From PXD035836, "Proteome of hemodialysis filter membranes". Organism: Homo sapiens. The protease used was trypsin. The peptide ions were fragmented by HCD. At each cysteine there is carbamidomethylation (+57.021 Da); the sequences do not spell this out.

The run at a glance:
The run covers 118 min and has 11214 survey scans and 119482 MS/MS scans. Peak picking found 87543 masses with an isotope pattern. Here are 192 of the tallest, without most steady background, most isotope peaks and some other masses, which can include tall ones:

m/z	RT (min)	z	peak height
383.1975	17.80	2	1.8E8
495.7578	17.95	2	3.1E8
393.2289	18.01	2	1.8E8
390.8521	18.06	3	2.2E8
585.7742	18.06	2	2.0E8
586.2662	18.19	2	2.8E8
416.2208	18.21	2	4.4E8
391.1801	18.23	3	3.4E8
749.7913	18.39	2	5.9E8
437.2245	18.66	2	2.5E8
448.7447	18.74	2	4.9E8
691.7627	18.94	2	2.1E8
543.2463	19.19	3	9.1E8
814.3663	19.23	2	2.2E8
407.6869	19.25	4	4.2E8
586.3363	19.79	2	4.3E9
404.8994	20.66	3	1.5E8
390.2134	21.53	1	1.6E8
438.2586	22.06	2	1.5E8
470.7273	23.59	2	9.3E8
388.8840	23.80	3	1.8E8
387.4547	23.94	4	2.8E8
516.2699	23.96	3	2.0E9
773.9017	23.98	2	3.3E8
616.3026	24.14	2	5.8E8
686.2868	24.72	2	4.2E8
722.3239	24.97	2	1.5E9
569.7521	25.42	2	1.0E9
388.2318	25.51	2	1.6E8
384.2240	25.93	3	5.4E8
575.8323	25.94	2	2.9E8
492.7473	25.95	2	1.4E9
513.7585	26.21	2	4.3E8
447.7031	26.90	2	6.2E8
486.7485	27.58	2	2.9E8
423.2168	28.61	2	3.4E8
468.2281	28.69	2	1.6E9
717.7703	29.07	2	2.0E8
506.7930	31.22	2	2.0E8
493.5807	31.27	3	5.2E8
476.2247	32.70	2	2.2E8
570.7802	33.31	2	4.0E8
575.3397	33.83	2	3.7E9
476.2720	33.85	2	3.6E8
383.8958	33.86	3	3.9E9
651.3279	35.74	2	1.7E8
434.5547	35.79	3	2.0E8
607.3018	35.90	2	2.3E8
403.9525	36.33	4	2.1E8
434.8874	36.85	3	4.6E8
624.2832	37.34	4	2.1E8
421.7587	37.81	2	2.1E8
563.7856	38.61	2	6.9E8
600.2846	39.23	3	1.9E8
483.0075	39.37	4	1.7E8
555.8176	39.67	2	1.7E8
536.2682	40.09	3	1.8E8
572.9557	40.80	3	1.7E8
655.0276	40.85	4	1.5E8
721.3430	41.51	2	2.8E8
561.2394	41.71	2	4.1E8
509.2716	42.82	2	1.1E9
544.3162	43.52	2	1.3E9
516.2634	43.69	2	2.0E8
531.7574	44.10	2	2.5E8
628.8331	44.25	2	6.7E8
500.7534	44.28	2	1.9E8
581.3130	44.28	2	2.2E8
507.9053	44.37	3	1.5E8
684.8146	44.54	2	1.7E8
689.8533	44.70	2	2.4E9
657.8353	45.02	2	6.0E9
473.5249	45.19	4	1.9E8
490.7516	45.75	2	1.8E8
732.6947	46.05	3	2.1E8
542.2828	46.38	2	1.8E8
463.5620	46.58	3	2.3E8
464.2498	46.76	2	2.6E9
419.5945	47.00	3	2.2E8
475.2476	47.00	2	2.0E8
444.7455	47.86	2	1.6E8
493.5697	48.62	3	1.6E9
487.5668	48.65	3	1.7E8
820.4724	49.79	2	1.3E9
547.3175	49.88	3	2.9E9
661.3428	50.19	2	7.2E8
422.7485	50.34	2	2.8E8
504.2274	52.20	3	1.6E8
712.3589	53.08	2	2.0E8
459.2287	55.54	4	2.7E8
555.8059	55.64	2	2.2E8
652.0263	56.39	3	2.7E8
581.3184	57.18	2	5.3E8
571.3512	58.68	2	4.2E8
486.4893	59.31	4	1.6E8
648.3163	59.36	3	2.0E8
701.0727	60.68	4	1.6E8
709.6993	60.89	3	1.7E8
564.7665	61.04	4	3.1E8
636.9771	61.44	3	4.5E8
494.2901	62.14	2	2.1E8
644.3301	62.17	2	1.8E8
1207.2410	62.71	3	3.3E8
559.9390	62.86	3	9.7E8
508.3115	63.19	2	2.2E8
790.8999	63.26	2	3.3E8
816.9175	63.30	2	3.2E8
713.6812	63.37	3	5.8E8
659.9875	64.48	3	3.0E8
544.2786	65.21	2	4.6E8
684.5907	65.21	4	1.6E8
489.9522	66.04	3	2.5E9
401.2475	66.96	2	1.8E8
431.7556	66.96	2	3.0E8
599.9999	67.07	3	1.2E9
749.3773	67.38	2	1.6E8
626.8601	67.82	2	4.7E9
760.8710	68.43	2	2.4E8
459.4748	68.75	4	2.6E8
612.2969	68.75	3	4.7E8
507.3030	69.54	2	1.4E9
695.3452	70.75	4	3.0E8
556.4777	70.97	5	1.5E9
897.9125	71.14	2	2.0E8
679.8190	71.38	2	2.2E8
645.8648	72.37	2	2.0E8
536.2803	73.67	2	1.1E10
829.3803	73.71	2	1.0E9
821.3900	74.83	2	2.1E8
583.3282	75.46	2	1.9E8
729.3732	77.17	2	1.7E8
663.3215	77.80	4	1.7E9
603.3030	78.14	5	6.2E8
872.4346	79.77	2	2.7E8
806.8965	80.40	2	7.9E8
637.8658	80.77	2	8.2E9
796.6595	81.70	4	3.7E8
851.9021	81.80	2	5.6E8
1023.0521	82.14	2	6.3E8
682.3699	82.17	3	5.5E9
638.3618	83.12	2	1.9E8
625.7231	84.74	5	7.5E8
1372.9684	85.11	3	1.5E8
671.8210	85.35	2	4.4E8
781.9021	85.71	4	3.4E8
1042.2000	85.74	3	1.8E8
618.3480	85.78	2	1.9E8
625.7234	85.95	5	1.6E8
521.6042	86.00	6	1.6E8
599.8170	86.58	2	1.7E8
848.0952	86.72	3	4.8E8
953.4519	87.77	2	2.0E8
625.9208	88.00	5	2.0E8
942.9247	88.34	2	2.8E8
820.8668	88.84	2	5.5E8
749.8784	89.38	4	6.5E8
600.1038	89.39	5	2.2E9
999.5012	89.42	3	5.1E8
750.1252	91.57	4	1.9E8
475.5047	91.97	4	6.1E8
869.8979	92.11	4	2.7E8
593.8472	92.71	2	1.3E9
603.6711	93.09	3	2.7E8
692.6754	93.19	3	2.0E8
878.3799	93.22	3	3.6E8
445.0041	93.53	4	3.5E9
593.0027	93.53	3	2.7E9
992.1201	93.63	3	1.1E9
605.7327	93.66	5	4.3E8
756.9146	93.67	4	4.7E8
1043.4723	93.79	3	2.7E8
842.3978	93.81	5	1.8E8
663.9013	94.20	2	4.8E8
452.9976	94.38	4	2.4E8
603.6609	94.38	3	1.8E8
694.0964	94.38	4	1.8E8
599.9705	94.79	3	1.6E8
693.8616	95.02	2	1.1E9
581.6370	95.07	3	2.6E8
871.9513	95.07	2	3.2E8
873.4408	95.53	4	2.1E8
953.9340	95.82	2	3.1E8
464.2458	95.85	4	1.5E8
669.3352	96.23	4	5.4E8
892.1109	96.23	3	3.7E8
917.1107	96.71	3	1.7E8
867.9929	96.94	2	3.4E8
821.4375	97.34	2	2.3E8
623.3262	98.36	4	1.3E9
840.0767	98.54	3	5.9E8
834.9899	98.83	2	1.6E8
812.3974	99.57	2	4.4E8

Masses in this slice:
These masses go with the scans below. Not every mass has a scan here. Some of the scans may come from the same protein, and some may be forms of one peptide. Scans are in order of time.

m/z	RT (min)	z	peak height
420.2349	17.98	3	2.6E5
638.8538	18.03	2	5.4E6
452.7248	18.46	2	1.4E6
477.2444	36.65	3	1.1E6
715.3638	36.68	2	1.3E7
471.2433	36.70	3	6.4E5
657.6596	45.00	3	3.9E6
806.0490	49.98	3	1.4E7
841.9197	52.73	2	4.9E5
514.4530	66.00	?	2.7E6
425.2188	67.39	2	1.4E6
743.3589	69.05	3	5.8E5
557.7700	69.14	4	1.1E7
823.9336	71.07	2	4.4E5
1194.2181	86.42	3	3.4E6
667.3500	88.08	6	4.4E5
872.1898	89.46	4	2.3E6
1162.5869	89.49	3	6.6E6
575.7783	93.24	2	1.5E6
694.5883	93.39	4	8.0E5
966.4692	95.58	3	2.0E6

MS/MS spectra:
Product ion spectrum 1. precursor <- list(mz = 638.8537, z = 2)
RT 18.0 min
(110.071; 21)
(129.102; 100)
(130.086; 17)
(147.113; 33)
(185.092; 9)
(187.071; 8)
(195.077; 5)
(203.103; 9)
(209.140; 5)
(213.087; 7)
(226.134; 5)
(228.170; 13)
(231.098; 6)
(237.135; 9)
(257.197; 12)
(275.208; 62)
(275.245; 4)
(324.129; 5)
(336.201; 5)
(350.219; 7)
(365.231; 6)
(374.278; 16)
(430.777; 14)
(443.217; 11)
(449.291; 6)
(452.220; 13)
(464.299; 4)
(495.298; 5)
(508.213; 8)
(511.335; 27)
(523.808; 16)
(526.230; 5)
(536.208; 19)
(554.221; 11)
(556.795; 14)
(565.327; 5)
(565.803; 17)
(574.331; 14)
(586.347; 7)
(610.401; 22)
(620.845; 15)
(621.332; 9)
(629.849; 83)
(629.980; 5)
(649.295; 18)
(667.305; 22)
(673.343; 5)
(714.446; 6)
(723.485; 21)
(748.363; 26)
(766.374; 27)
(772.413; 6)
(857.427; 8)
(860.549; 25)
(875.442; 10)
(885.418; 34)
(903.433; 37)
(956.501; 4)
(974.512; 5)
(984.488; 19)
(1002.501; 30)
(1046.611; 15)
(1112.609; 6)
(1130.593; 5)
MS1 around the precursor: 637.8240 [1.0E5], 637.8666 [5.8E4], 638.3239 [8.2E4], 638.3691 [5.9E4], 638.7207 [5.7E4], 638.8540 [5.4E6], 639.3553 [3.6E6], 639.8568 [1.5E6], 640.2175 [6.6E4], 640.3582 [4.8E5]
Assigned peaks: 110.07 immonium H, 129.10 y(1)-H2O, 130.09 y(1)-NH3, 147.11 y(1), 187.07 internal-GE, 203.10 a(2), 209.14 internal-VH-CO, 213.09 b(2)-H2O, 228.17 internal-VK, 231.10 b(2), 237.14 internal-VH, 257.20 y(2)-H2O, 275.21 y(2), 324.13 internal-GEH, 336.20 internal-VHV, 350.22 internal-HLV, 365.23 internal-HVK, 374.28 y(3), 430.78 y(7)++, 443.22 b(8)-H2O++, 449.29 internal-LVHV, 452.22 b(8)++, 464.30 internal-VHVK, 495.30 y(8)++, 511.34 y(4), 523.81 y(9)++, 536.21 b(5)-H2O, 554.22 b(5), 556.80 b(10)-H2O++, 565.33 y(10)-H2O++, 565.80 b(10)++, 574.33 y(10)++, 610.40 y(5), 629.85 precursor-H2O++, 649.30 b(6)-H2O, 667.31 b(6), 723.49 y(6), 748.36 b(7)-H2O, 766.37 b(7), 860.55 y(7), 875.44 a(8), 885.42 b(8)-H2O, 903.43 b(8), 974.51 a(9), 984.49 b(9)-H2O, 1002.50 b(9), 1046.61 y(9), 1130.59 b(10)
Leading candidate: ETGEHLVHVKK
Estimated confidence: 0.99
Not ruled out: none close
Protein: Filamin-A (FLNA, P21333)

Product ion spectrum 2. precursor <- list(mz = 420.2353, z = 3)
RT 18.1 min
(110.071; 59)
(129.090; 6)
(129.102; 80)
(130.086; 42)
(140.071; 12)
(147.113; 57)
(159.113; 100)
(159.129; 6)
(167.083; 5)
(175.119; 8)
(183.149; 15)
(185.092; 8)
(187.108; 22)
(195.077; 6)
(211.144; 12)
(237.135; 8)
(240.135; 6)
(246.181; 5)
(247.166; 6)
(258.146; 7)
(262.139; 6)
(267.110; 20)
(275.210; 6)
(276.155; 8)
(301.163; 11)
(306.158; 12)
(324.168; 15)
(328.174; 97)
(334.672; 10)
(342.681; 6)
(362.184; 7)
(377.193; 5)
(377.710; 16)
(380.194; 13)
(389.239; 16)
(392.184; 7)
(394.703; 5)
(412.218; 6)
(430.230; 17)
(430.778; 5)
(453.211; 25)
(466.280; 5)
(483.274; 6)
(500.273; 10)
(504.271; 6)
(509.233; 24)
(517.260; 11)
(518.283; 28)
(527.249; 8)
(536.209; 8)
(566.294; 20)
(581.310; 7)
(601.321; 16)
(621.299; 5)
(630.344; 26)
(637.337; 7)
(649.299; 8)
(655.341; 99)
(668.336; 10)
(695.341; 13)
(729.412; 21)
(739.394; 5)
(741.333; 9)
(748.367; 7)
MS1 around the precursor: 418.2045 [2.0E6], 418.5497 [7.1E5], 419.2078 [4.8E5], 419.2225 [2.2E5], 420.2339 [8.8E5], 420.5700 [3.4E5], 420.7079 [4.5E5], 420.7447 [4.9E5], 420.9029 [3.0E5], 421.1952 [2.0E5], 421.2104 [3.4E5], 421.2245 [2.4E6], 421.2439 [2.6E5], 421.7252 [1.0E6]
Against scan 1, the neutral mass is about 18.01 Da lighter. Shared peaks include scan 1's y(1), y(2) and y(7)++. Moved by the same mass: that scan's b(5) to 536.21, b(6) to 649.30, b(7) to 748.37.
Assigned peaks: 110.07 immonium H, 129.10 y(1)-H2O, 130.09 y(1)-NH3, 147.11 y(1), 185.09 a(2), 195.08 b(2)-H2O, 275.21 y(2), 430.78 y(7)++, 536.21 b(5), 621.30 a(6), 649.30 b(6), 748.37 b(7)
Leading candidate: [Glu->pyro-Glu]-ETGEHLVHVKK
Estimated confidence: 0.65
Not ruled out: something else - 0.35
Protein: Filamin-A (FLNA, P21333), if the peptide is right

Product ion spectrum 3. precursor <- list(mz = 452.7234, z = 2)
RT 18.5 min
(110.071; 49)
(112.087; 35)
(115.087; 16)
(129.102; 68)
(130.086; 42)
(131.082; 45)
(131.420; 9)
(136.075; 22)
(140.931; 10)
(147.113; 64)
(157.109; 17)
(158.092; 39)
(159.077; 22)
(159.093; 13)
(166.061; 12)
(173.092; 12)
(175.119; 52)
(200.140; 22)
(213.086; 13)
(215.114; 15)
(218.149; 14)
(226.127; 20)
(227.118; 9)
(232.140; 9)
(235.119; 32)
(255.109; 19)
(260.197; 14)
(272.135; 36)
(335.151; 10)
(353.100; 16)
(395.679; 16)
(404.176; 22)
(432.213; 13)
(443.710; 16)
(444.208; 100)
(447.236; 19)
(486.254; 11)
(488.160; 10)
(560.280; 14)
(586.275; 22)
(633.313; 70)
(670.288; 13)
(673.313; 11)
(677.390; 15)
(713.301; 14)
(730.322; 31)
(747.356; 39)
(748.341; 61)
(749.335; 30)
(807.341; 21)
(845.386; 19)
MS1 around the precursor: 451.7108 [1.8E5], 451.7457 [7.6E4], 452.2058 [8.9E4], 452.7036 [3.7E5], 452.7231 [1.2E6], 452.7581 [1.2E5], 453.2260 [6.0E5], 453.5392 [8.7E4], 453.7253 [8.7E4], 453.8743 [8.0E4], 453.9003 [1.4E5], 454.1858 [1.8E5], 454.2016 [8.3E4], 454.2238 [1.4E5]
Assigned peaks: 112.09 immonium R-NH3, 157.11 y(1)-H2O, 158.09 y(1)-NH3, 159.09 immonium W, 175.12 y(1), 215.11 y(2)-NH3, 232.14 y(2), 255.11 b(2)-NH3, 272.14 b(2), 443.71 precursor-H2O++, 444.21 precursor-NH3++, 447.24 y(4), 586.28 b(4), 633.31 y(5), 673.31 b(5), 713.30 b(6)-NH3, 730.32 b(6), 748.34 y(6)
Leading candidate: RDWQSGR
Estimated confidence: 0.99
Not ruled out: none close
Protein: Filamin-A (FLNA, P21333)

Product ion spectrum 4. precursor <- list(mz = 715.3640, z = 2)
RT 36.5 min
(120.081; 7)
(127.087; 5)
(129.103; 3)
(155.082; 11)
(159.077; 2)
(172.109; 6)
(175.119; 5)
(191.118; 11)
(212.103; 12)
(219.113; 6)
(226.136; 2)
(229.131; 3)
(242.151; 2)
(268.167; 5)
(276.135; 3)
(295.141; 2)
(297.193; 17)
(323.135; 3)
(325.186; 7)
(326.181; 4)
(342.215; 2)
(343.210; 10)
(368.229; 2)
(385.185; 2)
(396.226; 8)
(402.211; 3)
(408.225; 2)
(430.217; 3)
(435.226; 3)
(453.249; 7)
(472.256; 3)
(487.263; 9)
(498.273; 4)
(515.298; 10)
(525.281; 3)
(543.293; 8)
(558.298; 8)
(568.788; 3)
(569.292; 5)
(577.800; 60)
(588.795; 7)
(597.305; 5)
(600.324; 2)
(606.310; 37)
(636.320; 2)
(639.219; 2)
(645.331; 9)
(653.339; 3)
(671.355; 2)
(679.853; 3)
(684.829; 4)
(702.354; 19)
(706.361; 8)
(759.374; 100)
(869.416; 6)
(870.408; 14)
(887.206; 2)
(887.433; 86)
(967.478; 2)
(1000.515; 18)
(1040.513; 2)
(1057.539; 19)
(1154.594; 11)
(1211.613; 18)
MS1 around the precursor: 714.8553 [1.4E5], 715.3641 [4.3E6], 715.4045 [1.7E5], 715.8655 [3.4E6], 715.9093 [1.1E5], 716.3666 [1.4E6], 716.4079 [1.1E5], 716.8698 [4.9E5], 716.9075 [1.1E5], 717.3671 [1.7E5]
Assigned peaks: 120.08 immonium F, 127.09 internal-GP-CO, 155.08 internal-GP, 159.08 internal-SA, 175.12 y(1), 191.12 a(2), 212.10 internal-GPG, 219.11 b(2), 229.13 y(2)-NH3, 242.15 internal-LQ, 268.17 internal-PGL, 276.14 b(3), 325.19 internal-GPGL, 326.18 y(3)-NH3, 343.21 y(3), 396.23 internal-PGLQ, 453.25 internal-PGLQG, 487.26 y(5), 515.30 a(6), 525.28 b(6)-H2O, 543.29 b(6), 558.30 y(6), 569.29 y(13)-NH3++, 577.80 y(13)++, 597.31 y(14)-H2O++, 606.31 y(14)++, 645.33 y(7), 653.34 b(7)-H2O, 671.36 b(7), 702.35 y(8), 706.36 precursor-H2O++, 759.37 y(9), 869.42 y(10)-H2O, 870.41 y(10)-NH3, 887.43 y(10), 1000.52 y(11), 1040.51 y(12)-NH3, 1057.54 y(12), 1154.59 y(13), 1211.61 y(14)
Leading candidate: AFGPGLQGGSAGSPAR
Estimated confidence: 0.99
Not ruled out: none close
Protein: Filamin-A (FLNA, P21333)

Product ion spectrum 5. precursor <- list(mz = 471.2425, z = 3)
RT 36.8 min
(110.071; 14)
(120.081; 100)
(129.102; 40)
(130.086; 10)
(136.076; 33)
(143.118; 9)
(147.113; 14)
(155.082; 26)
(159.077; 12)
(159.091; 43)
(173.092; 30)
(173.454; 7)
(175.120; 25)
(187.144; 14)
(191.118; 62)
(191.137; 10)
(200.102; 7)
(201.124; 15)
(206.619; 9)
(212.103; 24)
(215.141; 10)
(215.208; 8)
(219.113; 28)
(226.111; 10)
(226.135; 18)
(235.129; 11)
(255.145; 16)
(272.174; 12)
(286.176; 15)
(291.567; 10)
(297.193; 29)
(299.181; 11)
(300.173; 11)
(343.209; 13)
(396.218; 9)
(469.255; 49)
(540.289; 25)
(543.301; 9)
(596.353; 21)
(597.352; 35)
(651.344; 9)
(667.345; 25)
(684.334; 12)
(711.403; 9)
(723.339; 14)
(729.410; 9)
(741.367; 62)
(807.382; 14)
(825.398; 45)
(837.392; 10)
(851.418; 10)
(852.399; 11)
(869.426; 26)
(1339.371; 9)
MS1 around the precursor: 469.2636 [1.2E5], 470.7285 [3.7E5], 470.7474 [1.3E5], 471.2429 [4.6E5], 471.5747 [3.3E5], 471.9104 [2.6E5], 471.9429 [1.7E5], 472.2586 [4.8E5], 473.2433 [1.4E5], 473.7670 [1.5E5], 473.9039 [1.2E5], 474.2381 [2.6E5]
Relative to scan 4, the neutral mass is about 18.01 Da lighter. Shared peaks include that scan's b(2), b(6), y(1) and y(3). Shifted by that mass: scan 4's y(5) to 469.26, y(6) to 540.29, y(8) to 684.33, y(9) to 741.37, y(10) to 869.43.
Assigned peaks: 120.08 immonium F, 155.08 internal-GP, 159.08 internal-SA, 175.12 y(1), 191.12 a(2), 206.62 y(4)++, 212.10 internal-GPG, 219.11 b(2), 235.13 y(5)++, 343.21 y(3), 469.26 y(5), 540.29 y(6), 543.30 b(6), 684.33 y(8), 741.37 y(9), 851.42 y(10)-H2O, 852.40 y(10)-NH3, 869.43 y(10)
Leading candidate: AFGPGLQGGSAGS[Dehydrated]PAR
Estimated confidence: 0.90
Not ruled out: none close
Protein: Filamin-A (FLNA, P21333)

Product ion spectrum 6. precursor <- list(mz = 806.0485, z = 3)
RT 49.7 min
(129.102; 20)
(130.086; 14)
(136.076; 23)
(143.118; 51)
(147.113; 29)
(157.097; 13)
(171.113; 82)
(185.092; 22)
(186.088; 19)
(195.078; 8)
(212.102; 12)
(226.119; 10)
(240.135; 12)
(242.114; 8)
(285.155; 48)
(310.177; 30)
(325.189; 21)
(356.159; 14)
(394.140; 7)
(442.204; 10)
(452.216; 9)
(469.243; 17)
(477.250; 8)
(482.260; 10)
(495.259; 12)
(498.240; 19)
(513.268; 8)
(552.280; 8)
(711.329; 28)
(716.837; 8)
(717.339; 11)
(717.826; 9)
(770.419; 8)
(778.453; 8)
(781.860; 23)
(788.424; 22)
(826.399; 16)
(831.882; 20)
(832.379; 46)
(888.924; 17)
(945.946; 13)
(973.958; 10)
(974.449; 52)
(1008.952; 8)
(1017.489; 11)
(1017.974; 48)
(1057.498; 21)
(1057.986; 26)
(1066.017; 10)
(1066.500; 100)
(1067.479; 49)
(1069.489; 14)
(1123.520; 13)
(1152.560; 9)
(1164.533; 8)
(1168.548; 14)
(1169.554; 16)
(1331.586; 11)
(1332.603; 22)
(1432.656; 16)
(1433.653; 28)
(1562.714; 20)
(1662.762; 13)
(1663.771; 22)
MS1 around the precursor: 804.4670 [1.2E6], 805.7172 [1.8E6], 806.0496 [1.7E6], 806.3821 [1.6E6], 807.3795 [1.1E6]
Assigned peaks: 129.10 y(1)-H2O, 130.09 y(1)-NH3, 136.08 immonium Y, 143.12 a(2), 147.11 y(1), 157.10 internal-PS-CO, 171.11 b(2), 185.09 internal-PS, 186.09 internal-AN, 242.11 internal-PSG, 285.16 b(3), 310.18 y(2), 356.16 internal-NPSG, 452.22 b(5)-NH3, 469.24 b(5), 498.24 y(4), 711.33 y(19)+++, 716.84 y(12)++, 717.34 y(12)++ isotope, 826.40 y(7), 831.88 y(14)++, 945.95 y(16)++, 974.45 y(17)++, 1008.95 y(18)-H2O++, 1017.97 y(18)++, 1057.50 y(19)-H2O++, 1057.99 y(19)-NH3++, 1066.50 y(19)++, 1067.48 b(11)-H2O, 1069.49 y(9), 1123.52 y(20)++, 1168.55 y(10), 1169.55 y(10) isotope, 1331.59 y(11), 1432.66 y(12), 1433.65 y(12) isotope, 1662.76 y(14), 1663.77 y(14) isotope
Leading candidate: VANPSGN[Deamidated]LTETYVQDRGDGMYK
Estimated confidence: 0.40
Not ruled out: VANPSGNLTETYVQ[Deamidated]DRGDGMYK - 0.05; something else - 0.55
Protein: Filamin-A (FLNA, P21333), if the peptide is right

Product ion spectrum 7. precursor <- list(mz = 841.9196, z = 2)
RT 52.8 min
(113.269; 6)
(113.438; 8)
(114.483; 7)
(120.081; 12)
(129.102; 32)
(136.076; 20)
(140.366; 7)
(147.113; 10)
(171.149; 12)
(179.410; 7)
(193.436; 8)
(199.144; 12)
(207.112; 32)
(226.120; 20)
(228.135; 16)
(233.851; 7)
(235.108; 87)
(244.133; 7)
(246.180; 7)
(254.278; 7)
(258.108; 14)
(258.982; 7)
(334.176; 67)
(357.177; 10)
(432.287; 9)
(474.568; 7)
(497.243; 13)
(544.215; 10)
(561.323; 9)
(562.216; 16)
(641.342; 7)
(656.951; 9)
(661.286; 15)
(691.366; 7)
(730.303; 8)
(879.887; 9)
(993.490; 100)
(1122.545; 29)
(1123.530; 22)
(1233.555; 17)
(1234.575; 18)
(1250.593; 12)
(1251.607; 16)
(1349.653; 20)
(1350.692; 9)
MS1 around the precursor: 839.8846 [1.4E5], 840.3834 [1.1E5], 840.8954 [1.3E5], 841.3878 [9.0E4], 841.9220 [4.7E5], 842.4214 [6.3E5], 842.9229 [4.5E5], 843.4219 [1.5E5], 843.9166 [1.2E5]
Assigned peaks: 129.10 y(1)-H2O, 136.08 immonium Y, 147.11 y(1), 171.15 internal-VV-CO, 199.14 internal-VV, 207.11 a(2), 228.14 internal-VQ, 235.11 b(2), 246.18 y(2), 258.11 internal-QE, 334.18 b(3), 357.18 internal-VQE, 432.29 y(4), 497.24 y(9)++, 561.32 y(5), 562.22 internal-PGDYE, 661.29 internal-PGDYEV, 993.49 y(9), 1122.55 y(10), 1233.56 b(11)-H2O, 1250.59 y(11), 1251.61 y(11) isotope, 1349.65 y(12)
Leading candidate: AYVVQEPGDYEVSVK
Estimated confidence: 0.99
Not ruled out: none close
Protein: Filamin-A (FLNA, P21333)

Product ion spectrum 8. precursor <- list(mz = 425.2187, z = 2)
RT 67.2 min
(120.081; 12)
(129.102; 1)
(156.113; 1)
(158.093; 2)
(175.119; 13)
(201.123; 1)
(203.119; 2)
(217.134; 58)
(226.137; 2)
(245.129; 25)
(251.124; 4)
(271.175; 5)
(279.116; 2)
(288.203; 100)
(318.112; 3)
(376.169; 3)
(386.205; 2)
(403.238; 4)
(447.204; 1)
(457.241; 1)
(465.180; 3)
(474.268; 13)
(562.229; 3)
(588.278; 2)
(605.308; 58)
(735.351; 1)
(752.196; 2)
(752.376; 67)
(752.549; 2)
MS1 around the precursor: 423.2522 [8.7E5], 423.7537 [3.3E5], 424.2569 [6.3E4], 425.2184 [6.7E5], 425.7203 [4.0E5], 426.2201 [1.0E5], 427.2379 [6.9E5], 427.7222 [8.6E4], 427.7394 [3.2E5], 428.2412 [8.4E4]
Assigned peaks: 120.08 immonium F, 158.09 y(1)-NH3, 175.12 y(1), 217.13 a(2), 245.13 b(2), 251.12 internal-FM-CO, 271.18 y(2)-NH3, 279.12 internal-FM, 288.20 y(2), 318.11 internal-MAD, 376.17 b(3), 386.21 y(3)-NH3, 447.20 b(4), 457.24 y(4)-NH3, 465.18 internal-FMAD, 474.27 y(4), 562.23 b(5), 588.28 y(5)-NH3, 605.31 y(5), 735.35 y(6)-NH3, 752.38 y(6)
Leading candidate: PFMADIR
Estimated confidence: 0.99
Not ruled out: none close
Protein: Filamin-A (FLNA, P21333)

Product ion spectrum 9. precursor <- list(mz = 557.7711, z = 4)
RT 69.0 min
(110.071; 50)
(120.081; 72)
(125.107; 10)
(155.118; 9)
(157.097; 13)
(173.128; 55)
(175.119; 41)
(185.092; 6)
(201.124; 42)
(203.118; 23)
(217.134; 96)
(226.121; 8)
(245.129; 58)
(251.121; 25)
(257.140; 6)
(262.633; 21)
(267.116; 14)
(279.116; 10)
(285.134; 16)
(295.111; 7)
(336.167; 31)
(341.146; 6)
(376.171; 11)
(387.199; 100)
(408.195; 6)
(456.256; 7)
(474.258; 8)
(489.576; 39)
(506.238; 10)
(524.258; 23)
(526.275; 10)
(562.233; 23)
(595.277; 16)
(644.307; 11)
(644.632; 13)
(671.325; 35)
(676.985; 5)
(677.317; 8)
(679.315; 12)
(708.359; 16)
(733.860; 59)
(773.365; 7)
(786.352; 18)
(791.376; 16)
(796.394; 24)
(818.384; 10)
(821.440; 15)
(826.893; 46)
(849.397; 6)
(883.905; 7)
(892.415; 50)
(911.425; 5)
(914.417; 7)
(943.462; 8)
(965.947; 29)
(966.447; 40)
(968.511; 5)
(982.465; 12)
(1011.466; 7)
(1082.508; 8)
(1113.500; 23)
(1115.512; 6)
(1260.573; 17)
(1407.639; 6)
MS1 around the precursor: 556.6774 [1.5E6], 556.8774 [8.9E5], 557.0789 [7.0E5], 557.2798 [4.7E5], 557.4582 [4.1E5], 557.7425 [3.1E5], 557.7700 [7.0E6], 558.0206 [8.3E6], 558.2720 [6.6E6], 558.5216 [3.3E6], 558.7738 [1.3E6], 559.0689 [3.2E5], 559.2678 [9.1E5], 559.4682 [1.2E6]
Assigned peaks: 110.07 immonium H, 120.08 immonium F, 157.10 internal-SP-CO, 173.13 a(2), 175.12 y(1), 185.09 internal-SP, 201.12 b(2), 217.13 internal-PF-CO, 226.12 internal-PQ, 245.13 internal-PF, 251.12 internal-FM-CO, 257.14 internal-FH-CO, 262.63 y(4)++, 279.12 internal-FM, 285.13 internal-FH, 336.17 y(5)++, 341.15 internal-PQD, 376.17 internal-PFM, 387.20 y(3), 456.26 internal-ADIR, 489.58 y(12)+++, 506.24 y(8)++, 524.26 y(4), 562.23 internal-PFMAD, 595.28 y(15)+++, 644.31 y(16)+++, 671.33 y(5), 677.32 y(11)++, 733.86 y(12)++, 786.35 y(6), 791.38 y(13)++, 818.38 y(14)-NH3++, 826.89 y(14)++, 883.91 y(15)-NH3++, 892.42 y(15)++, 914.42 y(7), 965.95 y(16)++, 966.45 y(16)++ isotope, 1011.47 y(8), 1082.51 y(9)
Leading candidate: LSPFMADIRDAPQDFHPDR
Estimated confidence: 0.99
Not ruled out: none close
Protein: Filamin-A (FLNA, P21333)

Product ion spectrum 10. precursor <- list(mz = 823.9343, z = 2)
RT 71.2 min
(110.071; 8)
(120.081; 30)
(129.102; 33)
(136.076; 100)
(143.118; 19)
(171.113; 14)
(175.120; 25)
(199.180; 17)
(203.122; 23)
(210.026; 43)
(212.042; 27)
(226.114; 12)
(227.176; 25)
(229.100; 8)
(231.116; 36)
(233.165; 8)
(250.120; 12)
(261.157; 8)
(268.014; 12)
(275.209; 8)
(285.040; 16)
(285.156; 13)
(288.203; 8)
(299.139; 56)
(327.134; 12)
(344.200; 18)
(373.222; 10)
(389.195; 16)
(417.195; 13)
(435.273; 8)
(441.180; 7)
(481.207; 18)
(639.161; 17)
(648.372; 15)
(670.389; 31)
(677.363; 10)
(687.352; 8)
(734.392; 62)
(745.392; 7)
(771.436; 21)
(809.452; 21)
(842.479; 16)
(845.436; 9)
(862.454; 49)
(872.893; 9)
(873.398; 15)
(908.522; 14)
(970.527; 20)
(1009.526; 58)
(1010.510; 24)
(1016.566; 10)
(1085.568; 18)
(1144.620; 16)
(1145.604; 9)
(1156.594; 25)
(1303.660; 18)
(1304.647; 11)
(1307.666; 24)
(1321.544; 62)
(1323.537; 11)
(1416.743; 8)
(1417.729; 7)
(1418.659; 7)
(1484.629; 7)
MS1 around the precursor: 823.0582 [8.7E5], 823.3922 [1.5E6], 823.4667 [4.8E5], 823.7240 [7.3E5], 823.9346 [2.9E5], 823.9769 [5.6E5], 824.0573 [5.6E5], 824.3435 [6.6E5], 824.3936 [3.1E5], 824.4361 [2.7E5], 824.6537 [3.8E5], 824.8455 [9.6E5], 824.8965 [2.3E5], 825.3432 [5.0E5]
Assigned peaks: 120.08 immonium F, 175.12 y(1), 203.12 a(2), 231.12 b(2), 288.20 y(2), 344.20 b(3), 670.39 y(6), 771.44 y(7), 842.48 y(8), 970.53 y(9), 1085.57 y(10), 1156.59 y(11), 1303.66 y(12), 1416.74 y(13)
Leading candidate: MVLFADQATPTSPIR
Estimated confidence: 0.99
Not ruled out: none close
Protein: Filamin-A (FLNA, P21333)

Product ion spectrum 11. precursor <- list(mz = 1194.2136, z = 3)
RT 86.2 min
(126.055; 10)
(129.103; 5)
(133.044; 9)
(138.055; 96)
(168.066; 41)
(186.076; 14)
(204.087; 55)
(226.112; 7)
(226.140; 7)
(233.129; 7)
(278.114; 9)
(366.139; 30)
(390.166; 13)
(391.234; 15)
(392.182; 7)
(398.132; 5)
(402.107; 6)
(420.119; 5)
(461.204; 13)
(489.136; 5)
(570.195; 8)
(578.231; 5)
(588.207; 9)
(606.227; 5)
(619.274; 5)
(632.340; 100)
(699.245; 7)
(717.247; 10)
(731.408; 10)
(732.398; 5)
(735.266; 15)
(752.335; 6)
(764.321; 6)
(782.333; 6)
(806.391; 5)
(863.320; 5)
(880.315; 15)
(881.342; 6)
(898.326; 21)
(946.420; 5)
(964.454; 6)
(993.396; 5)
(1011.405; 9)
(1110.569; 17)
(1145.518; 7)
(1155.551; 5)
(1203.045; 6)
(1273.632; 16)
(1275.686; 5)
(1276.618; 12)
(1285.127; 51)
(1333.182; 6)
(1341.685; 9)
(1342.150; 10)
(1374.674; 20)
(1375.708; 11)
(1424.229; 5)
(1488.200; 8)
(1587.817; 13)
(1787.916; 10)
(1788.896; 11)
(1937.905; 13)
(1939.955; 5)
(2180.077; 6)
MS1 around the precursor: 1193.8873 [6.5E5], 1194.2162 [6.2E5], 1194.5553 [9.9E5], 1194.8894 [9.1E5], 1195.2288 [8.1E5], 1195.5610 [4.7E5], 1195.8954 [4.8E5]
Assigned peaks: 129.10 y(1)-H2O, 133.04 immonium C(cam), 278.11 internal-YGG, 390.17 internal-PYE, 391.23 y(3), 392.18 internal-VEY, 402.11 b(4)-H2O, 420.12 b(4), 461.20 internal-PYEA, 489.14 b(5)-H2O, 588.21 b(6)-H2O, 606.23 b(6), 619.27 internal-PYEAGT, 632.34 y(6), 717.25 b(7)-H2O, 731.41 y(7), 735.27 b(7), 880.32 b(8)-H2O, 898.33 b(8), 993.40 b(9)-H2O, 1011.41 b(9), 1110.57 y(11), 1273.63 y(12), 1276.62 y(24)-NH3++, 1285.13 y(24)++, 1341.69 y(25)++, 1374.67 y(13), 1587.82 y(15), 1787.92 y(17), 2180.08 y(21)
Leading candidate: DGSCSVEYIPYEAGTYSLNVTYGGHQVPGSPFK isolated at M+1
Estimated confidence: 0.60
Not ruled out: DGSCSVEYIPYEAGTYSLN[Deamidated]VTYGGHQVPGSPFK - 0.15; something else - 0.25
Protein: Filamin-A (FLNA, P21333), if the peptide is right

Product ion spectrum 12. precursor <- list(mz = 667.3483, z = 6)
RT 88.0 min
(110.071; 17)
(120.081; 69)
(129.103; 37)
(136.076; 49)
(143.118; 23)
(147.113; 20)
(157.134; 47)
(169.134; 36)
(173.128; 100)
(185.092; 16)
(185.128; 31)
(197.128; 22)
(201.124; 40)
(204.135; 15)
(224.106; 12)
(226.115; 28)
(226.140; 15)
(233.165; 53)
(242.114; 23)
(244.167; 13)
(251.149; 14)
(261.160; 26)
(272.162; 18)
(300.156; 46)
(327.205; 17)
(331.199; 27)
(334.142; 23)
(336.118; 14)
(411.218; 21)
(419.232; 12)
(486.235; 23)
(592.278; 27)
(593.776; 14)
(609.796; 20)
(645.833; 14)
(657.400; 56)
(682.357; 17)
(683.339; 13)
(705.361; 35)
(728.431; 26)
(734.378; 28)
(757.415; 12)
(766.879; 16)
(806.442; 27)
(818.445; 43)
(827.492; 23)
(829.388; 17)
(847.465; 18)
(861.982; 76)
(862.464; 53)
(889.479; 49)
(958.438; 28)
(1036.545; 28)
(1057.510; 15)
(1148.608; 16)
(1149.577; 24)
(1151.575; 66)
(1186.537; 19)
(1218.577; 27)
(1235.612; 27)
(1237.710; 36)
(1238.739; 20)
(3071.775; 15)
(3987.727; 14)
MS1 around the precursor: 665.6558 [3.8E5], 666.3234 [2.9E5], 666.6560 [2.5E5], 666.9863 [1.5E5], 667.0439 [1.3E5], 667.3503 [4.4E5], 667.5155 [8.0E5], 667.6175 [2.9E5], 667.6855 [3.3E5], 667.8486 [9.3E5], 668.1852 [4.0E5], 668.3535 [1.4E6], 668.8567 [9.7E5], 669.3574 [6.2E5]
Assigned peaks: 120.08 immonium F, 129.10 y(1)-H2O, 136.08 immonium Y, 147.11 y(1), 233.17 a(2), 242.11 internal-PGS, 261.16 b(2), 272.16 y(5)-NH3++, 300.16 internal-EAV, 327.21 internal-PTK, 331.20 y(3), 336.12 internal-YDG, 486.24 internal-PGSPF, 609.80 b(10)++, 657.40 y(6), 728.43 y(7), 827.49 y(8), 861.98 y(17)++, 1218.58 b(10), 1237.71 y(12)
Leading candidate: FLPREEGPYEVEVTYDGVPVPGSPFPLEAVAPTKPSK
Estimated confidence: 0.90
Not ruled out: none close
Protein: Filamin-A (FLNA, P21333)

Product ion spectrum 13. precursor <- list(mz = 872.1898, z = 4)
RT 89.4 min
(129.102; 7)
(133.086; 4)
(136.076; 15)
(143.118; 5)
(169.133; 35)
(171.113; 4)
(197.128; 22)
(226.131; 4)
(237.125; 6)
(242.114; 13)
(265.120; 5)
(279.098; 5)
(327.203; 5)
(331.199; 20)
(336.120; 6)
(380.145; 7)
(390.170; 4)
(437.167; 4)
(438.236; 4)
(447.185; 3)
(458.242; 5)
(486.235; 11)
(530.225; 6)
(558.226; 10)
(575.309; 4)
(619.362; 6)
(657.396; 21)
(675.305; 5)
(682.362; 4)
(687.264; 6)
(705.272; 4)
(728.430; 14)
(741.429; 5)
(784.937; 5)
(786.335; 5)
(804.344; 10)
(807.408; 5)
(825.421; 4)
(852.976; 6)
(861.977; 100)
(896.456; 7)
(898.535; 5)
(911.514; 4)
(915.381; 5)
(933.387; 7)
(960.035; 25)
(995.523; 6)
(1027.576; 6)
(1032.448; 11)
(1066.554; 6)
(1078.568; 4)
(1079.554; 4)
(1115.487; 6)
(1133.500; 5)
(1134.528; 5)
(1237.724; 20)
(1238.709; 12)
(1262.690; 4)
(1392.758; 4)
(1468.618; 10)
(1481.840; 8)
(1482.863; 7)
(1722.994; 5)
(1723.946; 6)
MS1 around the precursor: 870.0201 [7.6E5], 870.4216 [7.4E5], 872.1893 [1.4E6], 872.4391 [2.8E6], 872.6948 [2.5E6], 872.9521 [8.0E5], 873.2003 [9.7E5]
Relative to scan 12, the neutral mass is about 513.32 Da lighter. Recurring here: scan 12's y(3), y(6), y(7), y(12) and y(17)++. Moved by the same mass: that scan's b(10) to 705.27 (b(6) here).
Assigned peaks: 129.10 y(1)-H2O, 136.08 immonium Y, 143.12 internal-AV-CO, 169.13 internal-VP-CO, 171.11 internal-AV, 197.13 internal-VP, 237.13 internal-TY-CO, 242.11 internal-PGS, 265.12 internal-TY, 279.10 internal-YD, 327.20 internal-PTK, 331.20 y(3), 336.12 internal-YDG, 380.15 internal-TYD, 390.17 internal-PYE, 437.17 internal-TYDG, 438.24 internal-PVPGS, 486.24 internal-PGSPF, 558.23 b(5)-H2O, 619.36 y(12)++, 657.40 y(6), 687.26 b(6)-H2O, 705.27 b(6), 728.43 y(7), 741.43 y(14)++, 784.94 y(15)++, 786.34 b(7)-H2O, 804.34 b(7), 852.98 y(17)-H2O++, 861.98 y(17)++, 898.54 y(9), 911.51 y(18)++, 915.38 b(8)-H2O, 933.39 b(8), 960.04 y(19)++, 1027.58 y(10), 1032.45 b(9), 1115.49 b(10)-H2O, 1133.50 b(10), 1237.72 y(12), 1468.62 b(13), 1481.84 y(14)
Leading candidate: EEGPYEVEVTYDGVPVPGSPFPLEAVAPTKPSK
Estimated confidence: 0.99
Not ruled out: none close
Protein: Filamin-A (FLNA, P21333)

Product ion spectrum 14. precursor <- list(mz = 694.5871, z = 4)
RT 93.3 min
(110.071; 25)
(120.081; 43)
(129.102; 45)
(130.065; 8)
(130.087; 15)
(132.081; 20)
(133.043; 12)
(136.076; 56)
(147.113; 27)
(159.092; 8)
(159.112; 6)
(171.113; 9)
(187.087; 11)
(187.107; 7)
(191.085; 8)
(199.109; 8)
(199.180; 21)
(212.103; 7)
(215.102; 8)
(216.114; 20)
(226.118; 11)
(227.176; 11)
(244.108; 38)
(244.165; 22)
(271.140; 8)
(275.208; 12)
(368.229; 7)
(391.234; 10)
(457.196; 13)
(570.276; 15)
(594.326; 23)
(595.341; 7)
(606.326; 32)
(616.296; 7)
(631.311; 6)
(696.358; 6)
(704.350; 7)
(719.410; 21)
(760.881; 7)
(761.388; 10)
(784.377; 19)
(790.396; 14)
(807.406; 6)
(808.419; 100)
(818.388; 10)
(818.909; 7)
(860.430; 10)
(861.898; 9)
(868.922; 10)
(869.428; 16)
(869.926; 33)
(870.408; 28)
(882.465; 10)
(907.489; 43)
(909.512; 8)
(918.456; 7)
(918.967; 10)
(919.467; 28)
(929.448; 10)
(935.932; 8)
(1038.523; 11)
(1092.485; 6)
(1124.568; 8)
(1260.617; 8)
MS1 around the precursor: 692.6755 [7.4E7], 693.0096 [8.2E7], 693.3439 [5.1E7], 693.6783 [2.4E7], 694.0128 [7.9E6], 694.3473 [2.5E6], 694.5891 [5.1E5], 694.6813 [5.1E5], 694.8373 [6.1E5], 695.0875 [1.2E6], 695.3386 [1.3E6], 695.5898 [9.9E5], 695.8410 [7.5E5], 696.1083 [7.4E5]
Assigned peaks: 110.07 immonium H, 120.08 immonium F, 129.10 y(1)-H2O, 130.09 y(1)-NH3, 136.08 immonium Y, 147.11 y(1), 171.11 a(2), 199.11 b(2), 244.17 y(2), 391.23 y(3), 457.20 b(4), 570.28 b(5), 606.33 y(5), 719.41 y(6), 784.38 b(7), 882.47 y(7)
Leading candidate: TPEEIVDPNVDEHSVMTYLSQFPK
Estimated confidence: 0.90
Not ruled out: none close
Protein: Filamin-A (FLNA, P21333)

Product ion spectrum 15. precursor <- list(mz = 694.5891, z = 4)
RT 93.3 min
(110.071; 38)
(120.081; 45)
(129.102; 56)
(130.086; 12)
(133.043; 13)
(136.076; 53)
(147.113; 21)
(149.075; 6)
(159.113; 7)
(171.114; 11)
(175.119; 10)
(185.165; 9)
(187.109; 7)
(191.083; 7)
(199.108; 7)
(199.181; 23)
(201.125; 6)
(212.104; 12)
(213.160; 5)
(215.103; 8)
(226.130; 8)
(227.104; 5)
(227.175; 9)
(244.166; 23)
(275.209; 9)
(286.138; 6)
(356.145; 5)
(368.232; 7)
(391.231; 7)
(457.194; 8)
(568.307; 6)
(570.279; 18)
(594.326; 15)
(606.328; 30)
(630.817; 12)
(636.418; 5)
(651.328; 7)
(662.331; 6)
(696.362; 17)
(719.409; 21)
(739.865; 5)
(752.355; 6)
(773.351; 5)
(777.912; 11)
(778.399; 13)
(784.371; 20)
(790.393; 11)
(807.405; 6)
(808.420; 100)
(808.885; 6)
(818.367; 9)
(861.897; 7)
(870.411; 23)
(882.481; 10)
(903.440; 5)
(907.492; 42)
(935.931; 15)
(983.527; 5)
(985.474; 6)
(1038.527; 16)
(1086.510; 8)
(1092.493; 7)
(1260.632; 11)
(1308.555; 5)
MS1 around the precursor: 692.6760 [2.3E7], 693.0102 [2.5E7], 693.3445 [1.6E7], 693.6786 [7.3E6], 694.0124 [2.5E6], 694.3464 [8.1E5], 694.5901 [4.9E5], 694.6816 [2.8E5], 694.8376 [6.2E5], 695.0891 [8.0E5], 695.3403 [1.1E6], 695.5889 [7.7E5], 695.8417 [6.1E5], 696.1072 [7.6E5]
Same precursor as scan 14 and at about the same time. Shared peaks include scan 14's b(5), b(7), y(1), y(2), y(3), y(5), y(6) and y(7).
Assigned peaks: 110.07 immonium H, 120.08 immonium F, 129.10 y(1)-H2O, 130.09 y(1)-NH3, 136.08 immonium Y, 147.11 y(1), 171.11 a(2), 199.11 b(2), 244.17 y(2), 356.15 internal-PEE, 391.23 y(3), 457.19 b(4), 570.28 b(5), 606.33 y(5), 651.33 b(6)-H2O, 719.41 y(6), 773.35 b(14)-NH3++, 784.37 b(7), 882.48 y(7), 983.53 y(8)
Leading candidate: TPEEIVDPNVDEHSVMTYLSQFPK
Estimated confidence: 0.90
Not ruled out: none close
Protein: Filamin-A (FLNA, P21333)

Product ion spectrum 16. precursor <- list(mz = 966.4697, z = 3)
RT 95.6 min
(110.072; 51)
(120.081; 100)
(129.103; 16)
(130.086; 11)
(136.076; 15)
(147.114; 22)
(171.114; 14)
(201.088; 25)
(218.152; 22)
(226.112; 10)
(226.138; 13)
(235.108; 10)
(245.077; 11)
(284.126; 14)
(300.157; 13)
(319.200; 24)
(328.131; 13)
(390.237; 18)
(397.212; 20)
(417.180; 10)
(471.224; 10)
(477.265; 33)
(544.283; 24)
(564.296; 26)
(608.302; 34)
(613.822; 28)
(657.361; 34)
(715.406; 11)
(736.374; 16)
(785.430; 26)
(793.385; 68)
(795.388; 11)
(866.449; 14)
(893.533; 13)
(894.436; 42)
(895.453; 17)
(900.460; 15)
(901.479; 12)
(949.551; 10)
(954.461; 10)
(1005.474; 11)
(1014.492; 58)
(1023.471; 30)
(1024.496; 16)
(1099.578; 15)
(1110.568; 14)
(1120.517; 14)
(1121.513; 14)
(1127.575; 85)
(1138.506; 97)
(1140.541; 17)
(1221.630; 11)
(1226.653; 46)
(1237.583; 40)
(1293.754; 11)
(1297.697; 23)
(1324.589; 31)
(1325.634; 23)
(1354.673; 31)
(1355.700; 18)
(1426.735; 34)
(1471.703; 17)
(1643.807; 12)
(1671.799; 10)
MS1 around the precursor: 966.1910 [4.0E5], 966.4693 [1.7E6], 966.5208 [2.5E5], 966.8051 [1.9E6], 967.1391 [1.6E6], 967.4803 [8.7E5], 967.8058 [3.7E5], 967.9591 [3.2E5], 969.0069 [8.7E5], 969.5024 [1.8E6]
Assigned peaks: 120.08 immonium F, 129.10 y(1)-H2O, 130.09 y(1)-NH3, 147.11 y(1), 171.11 internal-GL, 201.09 internal-AE, 218.15 y(2), 235.11 internal-FS, 245.08 internal-DE, 284.13 b(3), 300.16 internal-EGL, 319.20 y(3), 390.24 y(4), 397.21 b(4), 471.22 internal-LQDN, 477.27 y(5), 544.28 b(5), 608.30 y(6), 657.36 b(6), 736.37 y(7), 785.43 b(7), 793.39 y(8), 894.44 y(9), 900.46 b(8), 1005.47 y(10)-H2O, 1014.49 b(9), 1023.47 y(10), 1099.58 a(10), 1110.57 b(10)-NH3, 1120.52 y(11)-H2O, 1121.51 y(11)-H2O isotope, 1127.58 b(10), 1138.51 y(11), 1226.65 b(11), 1237.58 y(12), 1297.70 b(12), 1324.59 y(13), 1426.74 b(13), 1471.70 y(14), 1643.81 b(15)-NH3
Leading candidate: PEGLFLQDNIVAEFSVDETGQMSATAK
Estimated confidence: 0.99
Not ruled out: none close
Protein: Retinol-binding protein 4 (RBP4, P02753)

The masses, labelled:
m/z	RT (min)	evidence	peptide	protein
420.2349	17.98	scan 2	[Glu->pyro-Glu]-ETGEHLVHVKK (uncertain)	FLNA, if the peptide is right
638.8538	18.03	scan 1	ETGEHLVHVKK	FLNA
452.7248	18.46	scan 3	RDWQSGR	FLNA
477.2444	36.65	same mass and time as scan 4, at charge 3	AFGPGLQGGSAGSPAR	FLNA
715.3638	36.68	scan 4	AFGPGLQGGSAGSPAR	FLNA
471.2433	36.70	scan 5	AFGPGLQGGSAGS[Dehydrated]PAR	FLNA
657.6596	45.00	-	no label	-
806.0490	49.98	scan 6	VANPSGN[Deamidated]LTETYVQDRGDGMYK (only a guess)	FLNA, if the peptide is right
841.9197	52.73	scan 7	AYVVQEPGDYEVSVK	FLNA
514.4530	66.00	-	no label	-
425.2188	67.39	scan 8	PFMADIR	FLNA
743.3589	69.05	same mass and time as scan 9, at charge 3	LSPFMADIRDAPQDFHPDR	FLNA
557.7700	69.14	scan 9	LSPFMADIRDAPQDFHPDR	FLNA
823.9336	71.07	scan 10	MVLFADQATPTSPIR	FLNA
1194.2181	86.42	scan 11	DGSCSVEYIPYEAGTYSLNVTYGGHQVPGSPFK isolated at M+1 (uncertain)	FLNA, if the peptide is right
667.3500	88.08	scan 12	FLPREEGPYEVEVTYDGVPVPGSPFPLEAVAPTKPSK	FLNA
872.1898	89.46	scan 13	EEGPYEVEVTYDGVPVPGSPFPLEAVAPTKPSK	FLNA
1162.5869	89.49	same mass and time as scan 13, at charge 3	EEGPYEVEVTYDGVPVPGSPFPLEAVAPTKPSK	FLNA
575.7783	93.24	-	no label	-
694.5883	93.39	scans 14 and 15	TPEEIVDPNVDEHSVMTYLSQFPK	FLNA
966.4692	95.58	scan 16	PEGLFLQDNIVAEFSVDETGQMSATAK	RBP4

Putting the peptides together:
- Scans 1, 3, 4, 5, 7, 8, 9, 10, 12, 13, 14 and 15: 10 peptides of Filamin-A (FLNA, P21333). These scans cover residues 190-196, 243-266, 656-674, 849-863, 1033-1069, 1072-1087, 2015-2025 and 2296-2310 of its 2647 residues. Scans 2, 6 and 11 may belong here too.